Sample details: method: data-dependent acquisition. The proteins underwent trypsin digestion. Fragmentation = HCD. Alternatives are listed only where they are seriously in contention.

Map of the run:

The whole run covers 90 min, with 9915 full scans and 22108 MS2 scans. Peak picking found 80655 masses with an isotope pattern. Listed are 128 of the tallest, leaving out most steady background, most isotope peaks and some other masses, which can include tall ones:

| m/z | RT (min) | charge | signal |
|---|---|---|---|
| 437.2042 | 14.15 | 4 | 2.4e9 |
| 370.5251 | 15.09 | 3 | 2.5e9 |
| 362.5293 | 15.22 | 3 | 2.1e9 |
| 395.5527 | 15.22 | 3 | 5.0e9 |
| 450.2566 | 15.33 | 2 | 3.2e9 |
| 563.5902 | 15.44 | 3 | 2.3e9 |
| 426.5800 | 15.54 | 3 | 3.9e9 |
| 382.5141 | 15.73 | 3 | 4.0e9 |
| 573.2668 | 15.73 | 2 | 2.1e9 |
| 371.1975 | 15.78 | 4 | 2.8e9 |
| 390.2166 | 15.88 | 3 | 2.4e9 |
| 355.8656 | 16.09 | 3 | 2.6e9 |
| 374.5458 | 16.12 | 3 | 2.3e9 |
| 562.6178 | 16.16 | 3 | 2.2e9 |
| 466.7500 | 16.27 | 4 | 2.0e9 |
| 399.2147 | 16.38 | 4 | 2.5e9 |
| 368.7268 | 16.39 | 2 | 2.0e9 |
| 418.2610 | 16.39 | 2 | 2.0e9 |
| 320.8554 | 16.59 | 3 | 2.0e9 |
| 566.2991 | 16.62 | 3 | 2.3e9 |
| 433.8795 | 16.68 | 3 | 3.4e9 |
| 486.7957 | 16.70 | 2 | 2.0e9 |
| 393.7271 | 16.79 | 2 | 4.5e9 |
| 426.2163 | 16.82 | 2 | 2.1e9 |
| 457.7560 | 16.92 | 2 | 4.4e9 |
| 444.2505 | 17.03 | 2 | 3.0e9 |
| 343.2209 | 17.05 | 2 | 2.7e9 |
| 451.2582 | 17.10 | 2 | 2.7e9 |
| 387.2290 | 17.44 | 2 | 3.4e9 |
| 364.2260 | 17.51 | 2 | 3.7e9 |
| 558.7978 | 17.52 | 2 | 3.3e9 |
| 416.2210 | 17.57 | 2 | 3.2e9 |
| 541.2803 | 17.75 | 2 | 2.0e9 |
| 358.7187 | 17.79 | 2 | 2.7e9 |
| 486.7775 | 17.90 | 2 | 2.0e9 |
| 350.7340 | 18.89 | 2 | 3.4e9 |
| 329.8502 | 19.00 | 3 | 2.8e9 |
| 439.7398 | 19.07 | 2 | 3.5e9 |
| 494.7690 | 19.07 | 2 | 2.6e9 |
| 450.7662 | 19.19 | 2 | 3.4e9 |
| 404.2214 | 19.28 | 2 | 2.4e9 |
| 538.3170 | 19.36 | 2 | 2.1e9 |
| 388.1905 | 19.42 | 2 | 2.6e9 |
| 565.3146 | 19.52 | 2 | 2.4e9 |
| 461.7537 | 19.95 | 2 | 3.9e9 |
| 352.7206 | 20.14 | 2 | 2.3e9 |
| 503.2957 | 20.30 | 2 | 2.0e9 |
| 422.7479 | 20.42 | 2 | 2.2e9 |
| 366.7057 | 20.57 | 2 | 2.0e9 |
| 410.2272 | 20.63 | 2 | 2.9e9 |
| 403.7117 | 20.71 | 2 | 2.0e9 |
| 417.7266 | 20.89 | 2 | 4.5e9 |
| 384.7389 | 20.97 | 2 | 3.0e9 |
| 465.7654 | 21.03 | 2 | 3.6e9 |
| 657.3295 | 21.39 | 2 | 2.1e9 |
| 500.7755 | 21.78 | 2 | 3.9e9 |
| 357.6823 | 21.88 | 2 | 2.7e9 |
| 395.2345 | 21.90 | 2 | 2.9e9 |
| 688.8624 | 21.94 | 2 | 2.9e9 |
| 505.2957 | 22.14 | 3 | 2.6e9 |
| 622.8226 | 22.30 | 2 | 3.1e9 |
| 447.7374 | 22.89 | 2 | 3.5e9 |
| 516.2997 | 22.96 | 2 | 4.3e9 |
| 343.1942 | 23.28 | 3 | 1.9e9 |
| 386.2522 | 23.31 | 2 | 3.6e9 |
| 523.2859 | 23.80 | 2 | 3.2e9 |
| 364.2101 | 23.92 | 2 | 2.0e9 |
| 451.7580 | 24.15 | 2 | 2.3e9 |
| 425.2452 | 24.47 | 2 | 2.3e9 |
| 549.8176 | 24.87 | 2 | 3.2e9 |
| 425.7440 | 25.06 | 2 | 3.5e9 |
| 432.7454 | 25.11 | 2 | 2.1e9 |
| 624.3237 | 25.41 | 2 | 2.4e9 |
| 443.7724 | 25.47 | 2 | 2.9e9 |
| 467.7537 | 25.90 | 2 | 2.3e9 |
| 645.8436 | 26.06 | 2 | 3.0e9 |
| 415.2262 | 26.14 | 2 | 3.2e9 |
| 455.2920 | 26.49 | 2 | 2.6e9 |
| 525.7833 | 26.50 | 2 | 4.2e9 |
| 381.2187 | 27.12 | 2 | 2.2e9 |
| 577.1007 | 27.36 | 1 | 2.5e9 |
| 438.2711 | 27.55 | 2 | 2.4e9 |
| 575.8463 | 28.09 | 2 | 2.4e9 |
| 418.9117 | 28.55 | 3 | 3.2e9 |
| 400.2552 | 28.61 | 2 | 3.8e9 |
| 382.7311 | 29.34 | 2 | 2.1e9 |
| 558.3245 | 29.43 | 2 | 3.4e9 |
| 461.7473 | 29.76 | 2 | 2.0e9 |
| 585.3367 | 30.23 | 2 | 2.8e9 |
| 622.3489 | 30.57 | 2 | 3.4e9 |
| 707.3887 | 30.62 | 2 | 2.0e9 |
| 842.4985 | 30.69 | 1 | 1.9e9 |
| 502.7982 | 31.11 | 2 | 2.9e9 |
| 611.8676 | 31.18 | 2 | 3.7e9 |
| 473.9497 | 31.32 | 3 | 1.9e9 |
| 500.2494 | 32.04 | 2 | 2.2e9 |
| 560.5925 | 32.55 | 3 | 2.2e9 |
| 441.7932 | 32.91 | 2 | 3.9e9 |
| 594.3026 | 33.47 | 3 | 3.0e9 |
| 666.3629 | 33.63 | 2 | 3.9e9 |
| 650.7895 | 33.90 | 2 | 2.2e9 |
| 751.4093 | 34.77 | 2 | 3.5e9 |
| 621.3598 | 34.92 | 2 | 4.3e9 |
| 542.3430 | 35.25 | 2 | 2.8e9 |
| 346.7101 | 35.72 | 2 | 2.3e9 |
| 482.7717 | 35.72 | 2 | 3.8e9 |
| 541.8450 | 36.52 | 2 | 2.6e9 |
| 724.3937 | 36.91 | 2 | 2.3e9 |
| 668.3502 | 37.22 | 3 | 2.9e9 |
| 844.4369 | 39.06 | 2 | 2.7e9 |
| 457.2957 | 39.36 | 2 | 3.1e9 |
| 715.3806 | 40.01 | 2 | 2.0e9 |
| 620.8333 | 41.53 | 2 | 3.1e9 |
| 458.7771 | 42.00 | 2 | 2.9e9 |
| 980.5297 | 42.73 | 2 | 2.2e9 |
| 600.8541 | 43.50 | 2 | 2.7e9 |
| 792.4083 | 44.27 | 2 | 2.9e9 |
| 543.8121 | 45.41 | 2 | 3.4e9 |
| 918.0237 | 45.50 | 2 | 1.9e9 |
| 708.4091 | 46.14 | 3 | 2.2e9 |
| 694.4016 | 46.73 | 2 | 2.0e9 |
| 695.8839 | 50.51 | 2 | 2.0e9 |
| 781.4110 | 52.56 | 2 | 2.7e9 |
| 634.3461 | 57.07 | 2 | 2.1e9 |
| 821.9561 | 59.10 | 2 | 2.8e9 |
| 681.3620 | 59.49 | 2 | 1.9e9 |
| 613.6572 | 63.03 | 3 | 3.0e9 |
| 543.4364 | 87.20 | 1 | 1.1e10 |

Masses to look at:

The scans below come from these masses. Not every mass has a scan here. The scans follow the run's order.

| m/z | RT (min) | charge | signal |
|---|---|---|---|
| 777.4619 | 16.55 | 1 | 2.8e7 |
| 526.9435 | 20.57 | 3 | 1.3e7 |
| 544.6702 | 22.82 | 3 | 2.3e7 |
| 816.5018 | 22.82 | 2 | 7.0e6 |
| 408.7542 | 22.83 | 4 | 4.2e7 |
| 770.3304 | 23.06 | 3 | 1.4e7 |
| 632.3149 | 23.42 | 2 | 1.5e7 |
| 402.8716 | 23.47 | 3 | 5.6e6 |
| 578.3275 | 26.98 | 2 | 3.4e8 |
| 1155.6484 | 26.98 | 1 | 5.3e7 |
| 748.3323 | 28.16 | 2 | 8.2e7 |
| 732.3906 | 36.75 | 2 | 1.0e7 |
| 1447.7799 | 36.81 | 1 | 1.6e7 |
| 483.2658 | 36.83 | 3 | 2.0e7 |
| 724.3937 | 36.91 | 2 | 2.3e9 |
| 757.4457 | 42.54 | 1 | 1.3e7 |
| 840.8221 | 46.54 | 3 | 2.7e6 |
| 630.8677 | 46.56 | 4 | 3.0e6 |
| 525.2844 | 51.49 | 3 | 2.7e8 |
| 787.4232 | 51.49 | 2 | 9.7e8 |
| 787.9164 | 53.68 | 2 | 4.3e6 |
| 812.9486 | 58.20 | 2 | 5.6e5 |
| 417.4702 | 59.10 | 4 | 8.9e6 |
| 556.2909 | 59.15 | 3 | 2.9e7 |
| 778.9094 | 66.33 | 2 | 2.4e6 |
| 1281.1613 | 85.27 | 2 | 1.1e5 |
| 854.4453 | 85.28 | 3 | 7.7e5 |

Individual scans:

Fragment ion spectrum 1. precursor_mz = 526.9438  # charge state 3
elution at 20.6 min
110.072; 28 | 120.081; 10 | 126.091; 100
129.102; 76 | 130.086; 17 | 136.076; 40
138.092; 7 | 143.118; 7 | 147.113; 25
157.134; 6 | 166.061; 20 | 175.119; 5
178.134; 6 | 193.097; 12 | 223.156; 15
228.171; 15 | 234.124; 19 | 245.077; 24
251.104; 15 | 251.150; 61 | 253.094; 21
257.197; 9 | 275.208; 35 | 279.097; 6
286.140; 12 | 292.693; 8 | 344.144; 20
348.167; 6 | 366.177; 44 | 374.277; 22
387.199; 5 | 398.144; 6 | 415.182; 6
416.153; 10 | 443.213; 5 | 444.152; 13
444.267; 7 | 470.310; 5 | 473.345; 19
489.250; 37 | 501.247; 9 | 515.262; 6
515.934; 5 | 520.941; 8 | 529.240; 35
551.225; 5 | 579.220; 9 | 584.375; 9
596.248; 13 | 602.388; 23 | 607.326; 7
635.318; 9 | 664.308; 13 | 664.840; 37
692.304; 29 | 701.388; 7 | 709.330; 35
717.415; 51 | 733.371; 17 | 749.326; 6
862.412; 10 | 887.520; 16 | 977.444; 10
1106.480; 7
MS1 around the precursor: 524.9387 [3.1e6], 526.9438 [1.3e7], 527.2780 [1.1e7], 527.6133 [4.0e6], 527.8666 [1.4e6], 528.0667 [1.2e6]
Assignments: immonium H (110.07), immonium K(ac)-NH3 (126.09), y1-H2O (129.10), y1-NH3 (130.09), immonium Y (136.08), immonium K(ac) (143.12), y1 (147.11), a2 (223.16), internal VK (228.17), internal DE (245.08), internal DY-CO (251.10), b2 (251.15), internal HD (253.09), y2-H2O (257.20), y2 (275.21), internal DY (279.10), internal K(ac)D (286.14), y5-H2O 2+ (292.69), internal DEV (344.14), b3-H2O (348.17), b3 (366.18), y3 (374.28), internal K(ac)DE (415.18), internal HDY (416.15), internal DEVV (443.21), y7 2+ (444.27), y4 (473.35), y11 3+ (489.25), a4 (501.25), p-H2O 3+ (520.94), b4 (529.24), internal HDYY (579.22), y5-H2O (584.38), y5 (602.39), y9 2+ (607.33), a5 (664.31), y10 2+ (664.84), b5 (692.30), y6 (717.42), y11 2+ (733.37), b6 (862.41), y7 (887.52), b7 (977.44), b8 (1106.48)
Best candidate: LHDYYK(ac)DEVVKK
Est. probability: 90%

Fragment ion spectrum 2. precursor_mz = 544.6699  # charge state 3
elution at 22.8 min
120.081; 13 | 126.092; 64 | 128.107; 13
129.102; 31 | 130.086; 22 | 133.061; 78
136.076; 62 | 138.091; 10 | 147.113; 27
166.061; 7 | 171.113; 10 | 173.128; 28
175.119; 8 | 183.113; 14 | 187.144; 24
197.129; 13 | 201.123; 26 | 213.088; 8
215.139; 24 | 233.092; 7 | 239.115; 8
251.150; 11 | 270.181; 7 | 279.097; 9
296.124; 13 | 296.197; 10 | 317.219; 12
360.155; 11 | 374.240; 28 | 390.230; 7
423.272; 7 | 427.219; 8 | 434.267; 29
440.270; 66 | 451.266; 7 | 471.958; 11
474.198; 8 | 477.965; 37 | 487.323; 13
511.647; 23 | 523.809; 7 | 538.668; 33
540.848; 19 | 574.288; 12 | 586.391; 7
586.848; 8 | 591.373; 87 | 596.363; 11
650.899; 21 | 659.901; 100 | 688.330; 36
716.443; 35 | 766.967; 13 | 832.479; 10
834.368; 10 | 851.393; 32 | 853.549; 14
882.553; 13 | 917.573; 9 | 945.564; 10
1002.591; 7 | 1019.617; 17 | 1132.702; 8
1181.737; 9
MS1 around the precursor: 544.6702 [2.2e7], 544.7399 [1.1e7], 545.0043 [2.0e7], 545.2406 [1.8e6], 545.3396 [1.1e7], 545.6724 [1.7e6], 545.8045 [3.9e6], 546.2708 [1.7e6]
Assignments: immonium K(ac)-NH3 (126.09), y1-H2O (129.10), y1-NH3 (130.09), y1 (147.11), internal GI (171.11), a2 (173.13), b2-H2O (183.11), internal TI-CO (187.14), internal TI-H2O (197.13), b2 (201.12), internal TI (215.14), internal HT (239.12), internal IH (251.15), internal GIV (270.18), b3-H2O (296.20), y2 (317.22), y3 (374.24), b7 2+ (390.23), a4 (423.27), y12 3+ (440.27), b4 (451.27), y13 3+ (477.97), y4 (487.32), y14 3+ (511.65), b10 2+ (523.81), p-H2O 3+ (538.67), y10 2+ (540.85), y5 (586.39), y11 2+ (591.37), y12-H2O 2+ (650.90), y12 2+ (659.90), y13 2+ (716.44), y14 2+ (766.97), y8 (853.55), y11 (1181.74)
Best candidate: VTIHTARPGIVIGK(ac)K
Est. probability: 90%

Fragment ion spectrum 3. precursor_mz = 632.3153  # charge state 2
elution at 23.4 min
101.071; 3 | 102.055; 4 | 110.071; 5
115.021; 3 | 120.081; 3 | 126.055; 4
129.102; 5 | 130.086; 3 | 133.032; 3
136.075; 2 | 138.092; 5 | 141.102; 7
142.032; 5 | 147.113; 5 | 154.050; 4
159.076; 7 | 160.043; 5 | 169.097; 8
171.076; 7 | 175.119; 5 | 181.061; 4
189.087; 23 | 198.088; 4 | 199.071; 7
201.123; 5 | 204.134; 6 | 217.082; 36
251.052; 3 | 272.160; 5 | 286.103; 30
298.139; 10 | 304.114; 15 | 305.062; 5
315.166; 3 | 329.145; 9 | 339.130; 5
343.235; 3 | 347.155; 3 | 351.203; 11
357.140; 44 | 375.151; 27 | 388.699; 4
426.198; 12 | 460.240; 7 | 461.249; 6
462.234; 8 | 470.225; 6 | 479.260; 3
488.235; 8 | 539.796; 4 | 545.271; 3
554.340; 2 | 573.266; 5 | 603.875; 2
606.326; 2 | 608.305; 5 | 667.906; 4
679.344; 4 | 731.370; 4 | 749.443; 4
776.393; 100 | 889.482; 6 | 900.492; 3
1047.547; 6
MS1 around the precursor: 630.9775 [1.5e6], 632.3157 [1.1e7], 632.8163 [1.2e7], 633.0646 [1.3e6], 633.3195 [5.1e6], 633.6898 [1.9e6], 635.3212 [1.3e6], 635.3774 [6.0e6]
Assignments: no ion series assigned
Best candidate: unknown

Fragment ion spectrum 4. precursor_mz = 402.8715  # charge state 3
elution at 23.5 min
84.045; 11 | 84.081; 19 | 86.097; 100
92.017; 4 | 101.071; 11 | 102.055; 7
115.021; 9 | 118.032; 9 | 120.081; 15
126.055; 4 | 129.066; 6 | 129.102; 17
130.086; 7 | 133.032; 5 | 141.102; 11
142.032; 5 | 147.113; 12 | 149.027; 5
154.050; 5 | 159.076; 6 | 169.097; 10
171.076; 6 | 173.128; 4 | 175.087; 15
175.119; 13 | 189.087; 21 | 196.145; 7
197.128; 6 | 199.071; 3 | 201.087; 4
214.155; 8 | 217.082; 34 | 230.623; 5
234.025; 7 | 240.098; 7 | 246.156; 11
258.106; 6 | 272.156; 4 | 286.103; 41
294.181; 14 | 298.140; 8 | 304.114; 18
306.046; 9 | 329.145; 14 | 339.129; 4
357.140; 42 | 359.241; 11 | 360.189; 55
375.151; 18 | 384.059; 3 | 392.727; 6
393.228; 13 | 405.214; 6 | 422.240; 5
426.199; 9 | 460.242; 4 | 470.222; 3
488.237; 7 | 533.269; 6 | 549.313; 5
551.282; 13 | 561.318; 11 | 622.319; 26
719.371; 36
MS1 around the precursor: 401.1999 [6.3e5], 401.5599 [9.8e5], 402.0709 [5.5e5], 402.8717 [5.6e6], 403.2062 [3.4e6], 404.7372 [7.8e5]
Assignments: immonium E-H2O (84.05), immonium K-NH3 (84.08), immonium L/I (86.10), immonium Q (101.07), immonium E (102.06), immonium F (120.08), y1-H2O (129.10), y1-NH3 (130.09), internal PA-CO (141.10), y1 (147.11), internal SA (159.08), internal PA (169.10), a2 (189.09), b2-H2O (199.07), internal AE (201.09), b2 (217.08), internal EQ-H2O (240.10), internal EQ (258.11), b3-H2O (286.10), y2 (294.18), internal PAE (298.14), b3 (304.11), internal AEQ (329.15), b4-H2O (357.14), y6 2+ (360.19), b4 (375.15), y3-NH3 (405.21), y3 (422.24), internal PAEQ (426.20), a5 (460.24), b5-H2O (470.22), b5 (488.24), y4-H2O (533.27), y4 (551.28), y5 (622.32), y6 (719.37)
Best candidate: SESAIPAEQFK
Est. probability: 99%

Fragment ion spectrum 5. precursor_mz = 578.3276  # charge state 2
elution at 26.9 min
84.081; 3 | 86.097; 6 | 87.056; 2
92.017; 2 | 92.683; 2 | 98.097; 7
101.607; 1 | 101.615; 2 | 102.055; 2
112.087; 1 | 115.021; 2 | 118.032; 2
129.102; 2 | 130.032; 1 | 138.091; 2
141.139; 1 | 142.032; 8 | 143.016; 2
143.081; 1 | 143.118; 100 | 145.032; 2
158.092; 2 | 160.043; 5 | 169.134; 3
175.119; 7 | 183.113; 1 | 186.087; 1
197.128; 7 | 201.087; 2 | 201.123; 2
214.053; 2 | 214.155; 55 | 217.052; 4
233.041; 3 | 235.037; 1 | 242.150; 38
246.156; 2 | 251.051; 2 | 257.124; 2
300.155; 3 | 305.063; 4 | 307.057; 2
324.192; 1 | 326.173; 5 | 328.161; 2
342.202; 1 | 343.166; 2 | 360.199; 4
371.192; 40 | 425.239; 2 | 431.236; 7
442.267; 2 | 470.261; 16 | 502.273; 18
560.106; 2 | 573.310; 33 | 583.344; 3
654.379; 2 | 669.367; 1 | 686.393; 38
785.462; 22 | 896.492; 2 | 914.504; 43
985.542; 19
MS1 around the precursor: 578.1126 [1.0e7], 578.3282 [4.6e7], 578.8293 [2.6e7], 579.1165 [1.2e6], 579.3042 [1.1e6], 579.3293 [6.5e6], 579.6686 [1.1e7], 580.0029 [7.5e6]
Assignments: immonium L/I (86.10), immonium N (87.06), immonium E (102.06), immonium R-NH3 (112.09), internal AA (143.08), a1 (143.12), y1-NH3 (158.09), y1 (175.12), internal AN (186.09), internal AE (201.09), a2 (214.16), b2 (242.15), y2 (246.16), internal AAN (257.12), internal AEV (300.16), internal EVL-H2O (324.19), internal AAAN (328.16), internal EVL (342.20), y3 (360.20), b3 (371.19), y4 (431.24), a4 (442.27), b4 (470.26), y5 (502.27), y6 (573.31), b5 (583.34), b6 (654.38), y7-NH3 (669.37), y7 (686.39), y8 (785.46), y9-H2O (896.49), y9 (914.50), y10 (985.54)
Best candidate: (cam)-LAEVLAAANAR
Est. probability: 85%

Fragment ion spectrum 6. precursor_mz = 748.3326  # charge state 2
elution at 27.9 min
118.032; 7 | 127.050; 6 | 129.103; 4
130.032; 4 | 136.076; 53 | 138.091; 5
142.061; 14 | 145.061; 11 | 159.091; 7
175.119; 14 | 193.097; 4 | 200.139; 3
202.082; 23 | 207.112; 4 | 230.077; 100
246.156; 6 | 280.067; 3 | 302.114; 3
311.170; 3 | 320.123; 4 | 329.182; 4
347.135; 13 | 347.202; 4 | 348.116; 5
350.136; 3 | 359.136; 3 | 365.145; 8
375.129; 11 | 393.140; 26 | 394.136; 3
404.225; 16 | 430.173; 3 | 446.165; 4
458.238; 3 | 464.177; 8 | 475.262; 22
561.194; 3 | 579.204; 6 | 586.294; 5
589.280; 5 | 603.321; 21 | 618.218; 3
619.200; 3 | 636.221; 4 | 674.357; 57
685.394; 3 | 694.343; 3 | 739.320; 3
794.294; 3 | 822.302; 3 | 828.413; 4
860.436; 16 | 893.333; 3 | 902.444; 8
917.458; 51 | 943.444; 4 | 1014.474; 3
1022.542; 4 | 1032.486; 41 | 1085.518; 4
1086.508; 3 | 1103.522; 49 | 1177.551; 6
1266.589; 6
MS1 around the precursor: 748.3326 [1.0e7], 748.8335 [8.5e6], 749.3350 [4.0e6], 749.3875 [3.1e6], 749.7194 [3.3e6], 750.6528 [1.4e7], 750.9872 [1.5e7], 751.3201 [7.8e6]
Assignments: immonium Y (136.08), a1 (145.06), immonium W (159.09), y1 (175.12), a2 (202.08), b2 (230.08), y2 (246.16), y3 (347.20), internal YAD (350.14), internal DGW (359.14), a3 (365.15), b3-H2O (375.13), b3 (393.14), y4 (404.23), internal ADGW (430.17), b4-H2O (446.17), y5-NH3 (458.24), b4 (464.18), y5 (475.26), b5-H2O (561.19), b5 (579.20), y6-NH3 (586.29), y6 (603.32), b6-H2O (618.22), b6 (636.22), y7 (674.36), p-H2O 2+ (739.32), b7 (822.30), y8 (860.44), b8 (893.33), y9 (917.46), y10-H2O (1014.47), y10 (1032.49), y11-H2O (1085.52), y11 (1103.52), y12 (1266.59)
Best candidate: (cam)-DGYADGWAQAGTAR
Est. probability: 35%
Next best: D(cam)GYADGWAQAGTAR - 35%
The fragments leave the site open.

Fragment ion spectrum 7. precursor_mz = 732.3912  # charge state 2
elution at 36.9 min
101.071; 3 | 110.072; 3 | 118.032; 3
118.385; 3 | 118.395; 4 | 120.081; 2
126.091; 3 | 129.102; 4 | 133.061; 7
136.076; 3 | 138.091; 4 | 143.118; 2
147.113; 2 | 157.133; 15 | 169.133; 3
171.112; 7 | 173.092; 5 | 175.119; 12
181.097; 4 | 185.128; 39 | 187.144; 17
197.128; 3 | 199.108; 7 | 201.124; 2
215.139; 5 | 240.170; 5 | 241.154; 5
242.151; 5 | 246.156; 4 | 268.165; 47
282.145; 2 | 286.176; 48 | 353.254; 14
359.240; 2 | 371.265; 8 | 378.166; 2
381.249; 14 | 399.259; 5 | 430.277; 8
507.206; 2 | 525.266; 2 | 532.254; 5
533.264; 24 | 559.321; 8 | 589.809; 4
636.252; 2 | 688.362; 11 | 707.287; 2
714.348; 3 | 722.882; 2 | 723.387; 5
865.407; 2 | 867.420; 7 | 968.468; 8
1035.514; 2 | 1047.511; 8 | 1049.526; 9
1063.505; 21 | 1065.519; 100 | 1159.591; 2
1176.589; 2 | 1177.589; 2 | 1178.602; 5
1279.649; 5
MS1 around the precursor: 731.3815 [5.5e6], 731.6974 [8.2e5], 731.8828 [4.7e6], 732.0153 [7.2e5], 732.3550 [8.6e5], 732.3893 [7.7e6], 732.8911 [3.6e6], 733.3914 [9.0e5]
Assignments: no ion series assigned
Best candidate: no peptide assigned

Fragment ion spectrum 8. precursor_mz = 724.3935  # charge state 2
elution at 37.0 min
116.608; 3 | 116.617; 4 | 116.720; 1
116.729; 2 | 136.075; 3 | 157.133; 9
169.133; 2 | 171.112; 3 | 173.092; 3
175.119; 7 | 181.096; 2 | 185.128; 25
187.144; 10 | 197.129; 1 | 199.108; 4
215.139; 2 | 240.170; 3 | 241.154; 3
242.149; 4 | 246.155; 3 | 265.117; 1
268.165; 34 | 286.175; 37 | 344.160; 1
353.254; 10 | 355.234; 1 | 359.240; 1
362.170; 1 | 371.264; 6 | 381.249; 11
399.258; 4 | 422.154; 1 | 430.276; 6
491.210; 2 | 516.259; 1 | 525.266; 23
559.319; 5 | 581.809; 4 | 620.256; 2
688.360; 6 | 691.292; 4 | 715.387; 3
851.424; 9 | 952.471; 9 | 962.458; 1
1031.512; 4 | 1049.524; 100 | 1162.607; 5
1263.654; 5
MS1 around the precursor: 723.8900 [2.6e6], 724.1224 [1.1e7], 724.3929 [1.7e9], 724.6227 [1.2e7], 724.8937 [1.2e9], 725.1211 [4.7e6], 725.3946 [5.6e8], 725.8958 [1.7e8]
Assignments: immonium Y (136.08), a2 (157.13), internal PT-CO (171.11), internal AT (173.09), y1 (175.12), internal PT-H2O (181.10), b2 (185.13), internal TL-CO (187.14), internal TL-H2O (197.13), internal PT (199.11), internal TL (215.14), y2 (246.16), internal TY (265.12), b3-H2O (268.17), b3 (286.18), internal PTY-H2O (344.16), y3 (359.24), internal PTY (362.17), a4 (371.26), b4-H2O (381.25), b4 (399.26), internal YEE (422.15), y4 (430.28), internal PTYE (491.21), y9-H2O 2+ (516.26), y9 2+ (525.27), y5 (559.32), y10 2+ (581.81), internal PTYEE (620.26), y6 (688.36), internal PTYEEA (691.29), p-H2O 2+ (715.39), y7 (851.42), y8 (952.47), y9-H2O (1031.51), y9 (1049.52), y10 (1162.61), y11 (1263.65)
Best candidate: LATLPTYEEAIAR
Est. probability: 99%

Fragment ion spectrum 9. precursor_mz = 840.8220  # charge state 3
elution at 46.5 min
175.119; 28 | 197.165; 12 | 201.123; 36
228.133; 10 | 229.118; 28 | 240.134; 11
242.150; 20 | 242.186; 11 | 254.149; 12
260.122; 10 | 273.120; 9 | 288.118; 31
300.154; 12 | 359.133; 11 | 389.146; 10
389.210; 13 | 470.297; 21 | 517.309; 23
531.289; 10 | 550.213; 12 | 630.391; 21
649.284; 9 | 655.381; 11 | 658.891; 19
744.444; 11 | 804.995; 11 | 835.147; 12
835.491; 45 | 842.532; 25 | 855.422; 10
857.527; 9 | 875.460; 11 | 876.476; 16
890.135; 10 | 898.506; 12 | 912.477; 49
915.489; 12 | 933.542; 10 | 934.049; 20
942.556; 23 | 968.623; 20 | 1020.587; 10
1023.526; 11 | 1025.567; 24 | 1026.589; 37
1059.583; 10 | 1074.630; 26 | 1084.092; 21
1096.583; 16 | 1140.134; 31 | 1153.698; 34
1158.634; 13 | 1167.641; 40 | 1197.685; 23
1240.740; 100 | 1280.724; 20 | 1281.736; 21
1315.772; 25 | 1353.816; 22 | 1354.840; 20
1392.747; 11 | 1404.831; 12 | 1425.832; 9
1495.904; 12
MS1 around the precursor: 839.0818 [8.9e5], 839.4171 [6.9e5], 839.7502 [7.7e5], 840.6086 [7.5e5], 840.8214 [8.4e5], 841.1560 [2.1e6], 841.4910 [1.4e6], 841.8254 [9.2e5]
Assignments: y1 (175.12), internal IS (201.12), internal LD (229.12), internal K(ac)A (242.15), b2 (242.19), internal SGQ (273.12), internal ADL (300.15), b4 (470.30), y4 (517.31), y5 (630.39), b6 (655.38), y15 2+ (805.00), p-NH3 3+ (835.15), b9 (912.48), y18 2+ (933.54), y18 2+ 13C (934.05), y8 (968.62), b10 (1025.57), b11 (1096.58), y22 2+ (1140.13), y10 (1153.70), b12 (1167.64), y11 (1240.74), b13 (1280.72), b13 13C (1281.74), y12 (1353.82), y14 (1495.90)
Best candidate: KLLDNAAADLAAISGQKPLITK(ac)AR
Est. probability: 90%

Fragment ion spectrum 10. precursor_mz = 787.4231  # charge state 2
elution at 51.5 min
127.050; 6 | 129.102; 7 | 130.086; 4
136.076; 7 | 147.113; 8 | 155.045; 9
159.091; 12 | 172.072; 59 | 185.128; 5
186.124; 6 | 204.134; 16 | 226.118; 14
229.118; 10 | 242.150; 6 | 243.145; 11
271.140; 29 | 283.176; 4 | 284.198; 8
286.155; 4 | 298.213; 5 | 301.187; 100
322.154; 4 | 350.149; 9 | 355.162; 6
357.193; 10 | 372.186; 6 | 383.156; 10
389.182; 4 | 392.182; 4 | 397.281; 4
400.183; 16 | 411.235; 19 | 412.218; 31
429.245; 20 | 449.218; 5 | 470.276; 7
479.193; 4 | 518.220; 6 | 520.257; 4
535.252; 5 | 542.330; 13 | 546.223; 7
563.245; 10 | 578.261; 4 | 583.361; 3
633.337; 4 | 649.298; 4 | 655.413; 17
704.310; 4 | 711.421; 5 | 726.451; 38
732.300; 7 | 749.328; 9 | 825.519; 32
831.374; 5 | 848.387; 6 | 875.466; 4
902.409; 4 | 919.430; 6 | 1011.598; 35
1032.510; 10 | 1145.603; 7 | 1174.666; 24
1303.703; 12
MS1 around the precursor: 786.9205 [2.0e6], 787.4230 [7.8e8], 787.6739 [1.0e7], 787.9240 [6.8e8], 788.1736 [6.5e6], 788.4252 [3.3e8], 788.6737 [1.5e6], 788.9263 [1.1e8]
Assignments: y1-H2O (129.10), y1-NH3 (130.09), immonium Y (136.08), y1 (147.11), b2-NH3 (155.05), immonium W (159.09), b2 (172.07), internal AL (185.13), y2-H2O (186.12), y2 (204.13), internal QP (226.12), internal VE (229.12), internal IQ (242.15), a3 (243.15), b3 (271.14), y3-H2O (283.18), internal VAL (284.20), internal WV (286.16), internal ALI (298.21), y3 (301.19), internal YW-CO (322.15), internal YW (350.15), internal WVA (357.19), a4 (372.19), b4-NH3 (383.16), internal VEY (392.18), internal VALI (397.28), b4 (400.18), y4-H2O (411.24), y4-NH3 (412.22), y4 (429.25), internal YWV (449.22), internal WVAL (470.28), internal EYW (479.19), internal YWVA (520.26), a5 (535.25), y5 (542.33), b5-NH3 (546.22), b5 (563.25), internal VEYW (578.26), y6 (655.41), y7 (726.45), b6-NH3 (732.30), b6 (749.33), y8 (825.52), b7-NH3 (831.37), b7 (848.39), b8-NH3 (902.41), b8 (919.43), y9 (1011.60), b9 (1032.51), b10 (1145.60), y10 (1174.67), y11 (1303.70)
Best candidate: GNVEYWVALIQPGK
Est. probability: 99%

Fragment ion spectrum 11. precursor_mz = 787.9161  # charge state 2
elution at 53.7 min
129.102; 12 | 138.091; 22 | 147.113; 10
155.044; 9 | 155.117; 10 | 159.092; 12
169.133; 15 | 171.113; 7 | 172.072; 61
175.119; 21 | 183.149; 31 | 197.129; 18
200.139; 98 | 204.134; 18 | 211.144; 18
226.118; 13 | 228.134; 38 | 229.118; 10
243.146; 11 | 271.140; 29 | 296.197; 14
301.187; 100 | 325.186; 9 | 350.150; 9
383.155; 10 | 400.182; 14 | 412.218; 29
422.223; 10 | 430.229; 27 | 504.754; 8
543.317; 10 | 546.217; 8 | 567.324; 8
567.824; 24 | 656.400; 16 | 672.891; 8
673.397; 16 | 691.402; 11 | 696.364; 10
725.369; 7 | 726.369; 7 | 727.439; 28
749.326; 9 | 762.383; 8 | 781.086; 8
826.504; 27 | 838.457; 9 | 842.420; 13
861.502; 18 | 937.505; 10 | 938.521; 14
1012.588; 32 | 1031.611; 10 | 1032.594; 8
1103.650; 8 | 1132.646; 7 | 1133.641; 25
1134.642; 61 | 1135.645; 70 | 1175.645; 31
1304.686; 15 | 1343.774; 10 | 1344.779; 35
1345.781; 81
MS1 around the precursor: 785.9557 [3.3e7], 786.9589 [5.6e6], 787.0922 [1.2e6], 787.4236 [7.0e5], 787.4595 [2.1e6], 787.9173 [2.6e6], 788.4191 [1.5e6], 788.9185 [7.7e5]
Compared with scan 10, this peptide measures about 0.99 Da heavier. Recurring here: scan 10's b2, b3, b4, b6, y1, y2 and y3. Shifted by that mass: scan 10's y4 to 430.23, y5 to 543.32, y6 to 656.40, y7 to 727.44, y8 to 826.50.
Assignments: y1-H2O (129.10), y1 (147.11), b2-NH3 (155.04), immonium W (159.09), b2 (172.07), y2 (204.13), a3 (243.15), b3 (271.14), y3 (301.19), b4-NH3 (383.16), b4 (400.18), y4-H2O (412.22), y4 (430.23), y5 (543.32), b5-NH3 (546.22), y6 (656.40), y7 (727.44), b6 (749.33), y8 (826.50), y9 (1012.59), y10 (1175.65), y11 (1304.69)
Best candidate: GNVEYWVALIQ(deam)PGK
Est. probability: 99%

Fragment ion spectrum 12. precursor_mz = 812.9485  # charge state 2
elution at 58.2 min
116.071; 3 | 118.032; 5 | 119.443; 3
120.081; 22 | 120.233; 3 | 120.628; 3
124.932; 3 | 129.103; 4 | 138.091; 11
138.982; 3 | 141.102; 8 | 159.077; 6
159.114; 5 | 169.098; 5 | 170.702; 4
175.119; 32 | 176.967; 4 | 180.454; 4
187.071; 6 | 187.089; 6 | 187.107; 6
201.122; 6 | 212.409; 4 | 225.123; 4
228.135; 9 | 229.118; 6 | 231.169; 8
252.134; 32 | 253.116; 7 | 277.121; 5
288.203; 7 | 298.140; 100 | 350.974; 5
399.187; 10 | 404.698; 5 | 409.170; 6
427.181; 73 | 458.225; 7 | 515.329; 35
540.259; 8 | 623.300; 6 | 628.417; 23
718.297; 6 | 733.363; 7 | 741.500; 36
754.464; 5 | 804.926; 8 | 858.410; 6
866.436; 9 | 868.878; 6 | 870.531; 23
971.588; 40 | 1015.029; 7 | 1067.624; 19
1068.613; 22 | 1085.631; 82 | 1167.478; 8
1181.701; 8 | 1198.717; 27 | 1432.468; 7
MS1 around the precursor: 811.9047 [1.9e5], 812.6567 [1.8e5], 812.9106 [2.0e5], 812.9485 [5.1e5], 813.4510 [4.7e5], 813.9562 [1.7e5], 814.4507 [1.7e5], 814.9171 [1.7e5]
Assignments: a2 (159.11), b2-H2O (169.10), y1 (175.12), b2 (187.11), internal LN (228.14), y2 (288.20), b3 (298.14), a4 (399.19), b4-H2O (409.17), b4 (427.18), internal ELNT (458.23), y4 (515.33), y5 (628.42), y6 (741.50), y7 (870.53), y8 (971.59), y9-H2O (1067.62), y9-NH3 (1068.61), y9 (1085.63), y10 (1198.72)
Best candidate: SVE(-h2o)ELNTELLNLLR
Est. probability: 75%
Next best: S(-h2o)VEELNTELLNLLR - 10%
The fragments leave the site open.

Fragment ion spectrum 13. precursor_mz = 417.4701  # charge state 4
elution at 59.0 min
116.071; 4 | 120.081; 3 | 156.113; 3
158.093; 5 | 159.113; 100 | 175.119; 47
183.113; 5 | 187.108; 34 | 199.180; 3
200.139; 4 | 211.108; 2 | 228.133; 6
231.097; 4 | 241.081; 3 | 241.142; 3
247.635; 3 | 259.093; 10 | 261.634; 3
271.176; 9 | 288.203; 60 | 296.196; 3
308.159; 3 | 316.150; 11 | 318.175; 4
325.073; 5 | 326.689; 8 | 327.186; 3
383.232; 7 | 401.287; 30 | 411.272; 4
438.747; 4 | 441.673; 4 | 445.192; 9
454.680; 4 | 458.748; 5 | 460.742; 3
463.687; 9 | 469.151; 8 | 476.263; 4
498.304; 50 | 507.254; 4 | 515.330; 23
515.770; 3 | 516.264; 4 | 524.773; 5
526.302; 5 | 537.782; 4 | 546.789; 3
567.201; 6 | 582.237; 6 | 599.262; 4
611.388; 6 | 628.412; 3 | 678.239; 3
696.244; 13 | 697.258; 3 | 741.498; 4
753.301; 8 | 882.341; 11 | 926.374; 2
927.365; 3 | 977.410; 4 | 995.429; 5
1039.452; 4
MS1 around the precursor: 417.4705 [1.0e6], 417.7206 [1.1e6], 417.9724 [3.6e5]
Assignments: y1-NH3 (158.09), a2 (159.11), y1 (175.12), b2 (187.11), internal LN-CO (200.14), internal LN (228.13), internal TE (231.10), y2-NH3 (271.18), y2 (288.20), b3 (316.15), y3 (401.29), b4 (469.15), y4-NH3 (498.30), y4 (515.33), b5 (582.24), y5-NH3 (611.39), y5 (628.41), y6 (741.50), b8 (926.37), b9 (1039.45)
Best candidate: SVEELNTELLNLLR plus an aluminium ion in place of three protons (+23.958 Da), site not determined
Est. probability: 90%

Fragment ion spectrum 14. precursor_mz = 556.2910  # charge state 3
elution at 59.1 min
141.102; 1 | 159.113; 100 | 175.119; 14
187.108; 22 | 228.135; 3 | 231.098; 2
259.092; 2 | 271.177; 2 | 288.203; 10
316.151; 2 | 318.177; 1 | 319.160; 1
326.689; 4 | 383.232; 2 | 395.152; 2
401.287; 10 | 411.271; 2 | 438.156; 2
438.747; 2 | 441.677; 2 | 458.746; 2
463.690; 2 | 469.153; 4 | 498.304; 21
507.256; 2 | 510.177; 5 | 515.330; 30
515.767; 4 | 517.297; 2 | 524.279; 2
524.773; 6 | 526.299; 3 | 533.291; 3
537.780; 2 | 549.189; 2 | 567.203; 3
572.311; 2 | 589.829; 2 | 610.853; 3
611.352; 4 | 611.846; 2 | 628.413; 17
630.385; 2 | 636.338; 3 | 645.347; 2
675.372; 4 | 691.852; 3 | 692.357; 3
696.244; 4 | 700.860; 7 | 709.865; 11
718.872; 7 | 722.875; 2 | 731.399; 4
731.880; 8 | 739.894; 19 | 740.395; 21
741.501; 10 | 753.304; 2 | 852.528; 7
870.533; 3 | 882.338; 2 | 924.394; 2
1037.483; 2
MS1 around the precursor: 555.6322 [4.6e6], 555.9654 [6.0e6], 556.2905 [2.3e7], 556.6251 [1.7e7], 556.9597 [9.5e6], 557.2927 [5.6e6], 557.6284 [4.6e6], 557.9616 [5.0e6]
The same neutral mass as scan 13, at another charge and at about the same time. The peaks in common include that scan's b3, b4, y1, y2, y3, y4, y5 and y6.
Assignments: a2 (159.11), y1 (175.12), b2 (187.11), internal LN (228.14), internal TE (231.10), y2-NH3 (271.18), y2 (288.20), b3 (316.15), y3 (401.29), b4 (469.15), y4-NH3 (498.30), internal EE(al)LN (510.18), y4 (515.33), y5 (628.41), y12-H2O 2+ (731.88), y6 (741.50), y7-H2O (852.53), y7 (870.53)
Best candidate: SVEELNTELLNLLR with an aluminium ion in place of three protons (+23.958 Da) (unlocalised)
Est. probability: 90%

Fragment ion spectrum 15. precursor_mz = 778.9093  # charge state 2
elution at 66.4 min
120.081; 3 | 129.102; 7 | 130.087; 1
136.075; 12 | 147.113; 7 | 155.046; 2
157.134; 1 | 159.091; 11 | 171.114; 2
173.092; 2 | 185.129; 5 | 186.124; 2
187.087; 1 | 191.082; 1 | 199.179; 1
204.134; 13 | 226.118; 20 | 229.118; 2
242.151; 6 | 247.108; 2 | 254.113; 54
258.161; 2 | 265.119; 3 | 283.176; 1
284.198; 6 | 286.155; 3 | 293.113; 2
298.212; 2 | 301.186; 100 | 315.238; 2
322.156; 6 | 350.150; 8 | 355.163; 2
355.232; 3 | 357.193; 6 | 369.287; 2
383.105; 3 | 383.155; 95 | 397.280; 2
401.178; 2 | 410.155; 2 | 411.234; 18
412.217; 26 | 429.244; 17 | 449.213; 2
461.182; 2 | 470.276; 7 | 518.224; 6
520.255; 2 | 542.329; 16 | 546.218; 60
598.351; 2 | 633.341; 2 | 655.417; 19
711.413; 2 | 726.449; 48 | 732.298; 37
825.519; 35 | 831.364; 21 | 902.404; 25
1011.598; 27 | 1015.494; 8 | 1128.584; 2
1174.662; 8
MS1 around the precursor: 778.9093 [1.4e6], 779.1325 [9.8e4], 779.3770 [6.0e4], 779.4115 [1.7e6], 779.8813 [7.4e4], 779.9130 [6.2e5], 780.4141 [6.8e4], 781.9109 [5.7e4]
Against scan 10, this peptide measures about 17.03 Da lighter. The peaks in common include scan 10's y3, y4, y5, y6, y7, y8, y9 and y10. Shifted by that mass: scan 10's b2 to 155.05, b3 to 254.11, b4 to 383.16, b5 to 546.22, b6 to 732.30.
Assignments: y1-H2O (129.10), y1-NH3 (130.09), immonium Y (136.08), y1 (147.11), b2 (155.05), internal AL-CO (157.13), immonium W (159.09), internal VA (171.11), internal AL (185.13), y2-H2O (186.12), y2 (204.13), a3 (226.12), internal VE (229.12), internal IQ (242.15), b3 (254.11), internal WV-CO (258.16), internal EY-CO (265.12), y3-H2O (283.18), internal VAL (284.20), internal WV (286.16), internal EY (293.11), internal ALI (298.21), y3 (301.19), internal YW-CO (322.16), internal YW (350.15), a4 (355.16), internal LIQ (355.23), internal WVA (357.19), b4 (383.16), internal VALI (397.28), y4-H2O (411.23), y4-NH3 (412.22), y4 (429.24), internal WVAL (470.28), a5 (518.22), internal YWVA (520.26), y5 (542.33), b5 (546.22), y6 (655.42), y7 (726.45), b6 (732.30), y8 (825.52), b7 (831.36), b8 (902.40), y9 (1011.60), b9 (1015.49), y10 (1174.66)
Best candidate: GN(-nh3)VEYWVALIQPGK
Est. probability: 70%

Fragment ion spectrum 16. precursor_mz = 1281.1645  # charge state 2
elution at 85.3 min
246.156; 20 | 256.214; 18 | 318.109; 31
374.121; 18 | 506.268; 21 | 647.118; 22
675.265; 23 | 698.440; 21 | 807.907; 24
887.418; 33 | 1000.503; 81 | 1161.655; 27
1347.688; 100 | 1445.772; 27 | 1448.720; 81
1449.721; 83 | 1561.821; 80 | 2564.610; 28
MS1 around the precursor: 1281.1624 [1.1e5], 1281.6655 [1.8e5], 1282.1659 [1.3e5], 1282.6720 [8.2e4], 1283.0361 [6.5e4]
Assignments: y2 (246.16), b3 (318.11), b6 (675.27), b8 (887.42), b9 (1000.50), y12 (1347.69), y14 (1561.82)
Best candidate: DMALEDVLIITGELDENLFLAAR
Est. probability: 90%

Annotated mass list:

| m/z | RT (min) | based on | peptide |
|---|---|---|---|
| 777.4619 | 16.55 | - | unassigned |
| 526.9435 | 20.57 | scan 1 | LHDYYK(ac)DEVVKK |
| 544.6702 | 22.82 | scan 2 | VTIHTARPGIVIGK(ac)K |
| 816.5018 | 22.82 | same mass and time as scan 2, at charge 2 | VTIHTARPGIVIGK(ac)K |
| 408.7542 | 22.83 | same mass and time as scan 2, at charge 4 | VTIHTARPGIVIGK(ac)K |
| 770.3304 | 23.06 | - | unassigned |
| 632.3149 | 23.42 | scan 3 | unassigned |
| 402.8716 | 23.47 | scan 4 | SESAIPAEQFK |
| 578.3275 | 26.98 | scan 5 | (cam)-LAEVLAAANAR |
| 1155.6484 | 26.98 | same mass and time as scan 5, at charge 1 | (cam)-LAEVLAAANAR |
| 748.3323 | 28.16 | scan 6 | (cam)-DGYADGWAQAGTAR (only a guess) |
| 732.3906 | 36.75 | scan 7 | unassigned |
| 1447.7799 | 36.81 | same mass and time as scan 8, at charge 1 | LATLPTYEEAIAR |
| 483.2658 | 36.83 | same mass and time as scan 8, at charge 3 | LATLPTYEEAIAR |
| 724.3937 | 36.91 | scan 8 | LATLPTYEEAIAR |
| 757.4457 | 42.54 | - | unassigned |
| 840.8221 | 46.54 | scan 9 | KLLDNAAADLAAISGQKPLITK(ac)AR |
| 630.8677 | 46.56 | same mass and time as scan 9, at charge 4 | KLLDNAAADLAAISGQKPLITK(ac)AR |
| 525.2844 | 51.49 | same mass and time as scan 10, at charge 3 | GNVEYWVALIQPGK |
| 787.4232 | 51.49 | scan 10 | GNVEYWVALIQPGK |
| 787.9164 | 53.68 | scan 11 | GNVEYWVALIQ(deam)PGK |
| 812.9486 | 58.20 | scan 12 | SVE(-h2o)ELNTELLNLLR (site uncertain) |
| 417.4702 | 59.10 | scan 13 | SVEELNTELLNLLR plus an aluminium ion in place of three protons (+23.958 Da), site not determined |
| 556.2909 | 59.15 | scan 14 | SVEELNTELLNLLR with an aluminium ion in place of three protons (+23.958 Da) (unlocalised) |
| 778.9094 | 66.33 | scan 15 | GN(-nh3)VEYWVALIQPGK (uncertain) |
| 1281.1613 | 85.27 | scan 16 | DMALEDVLIITGELDENLFLAAR |
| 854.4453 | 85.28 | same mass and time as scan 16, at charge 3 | DMALEDVLIITGELDENLFLAAR |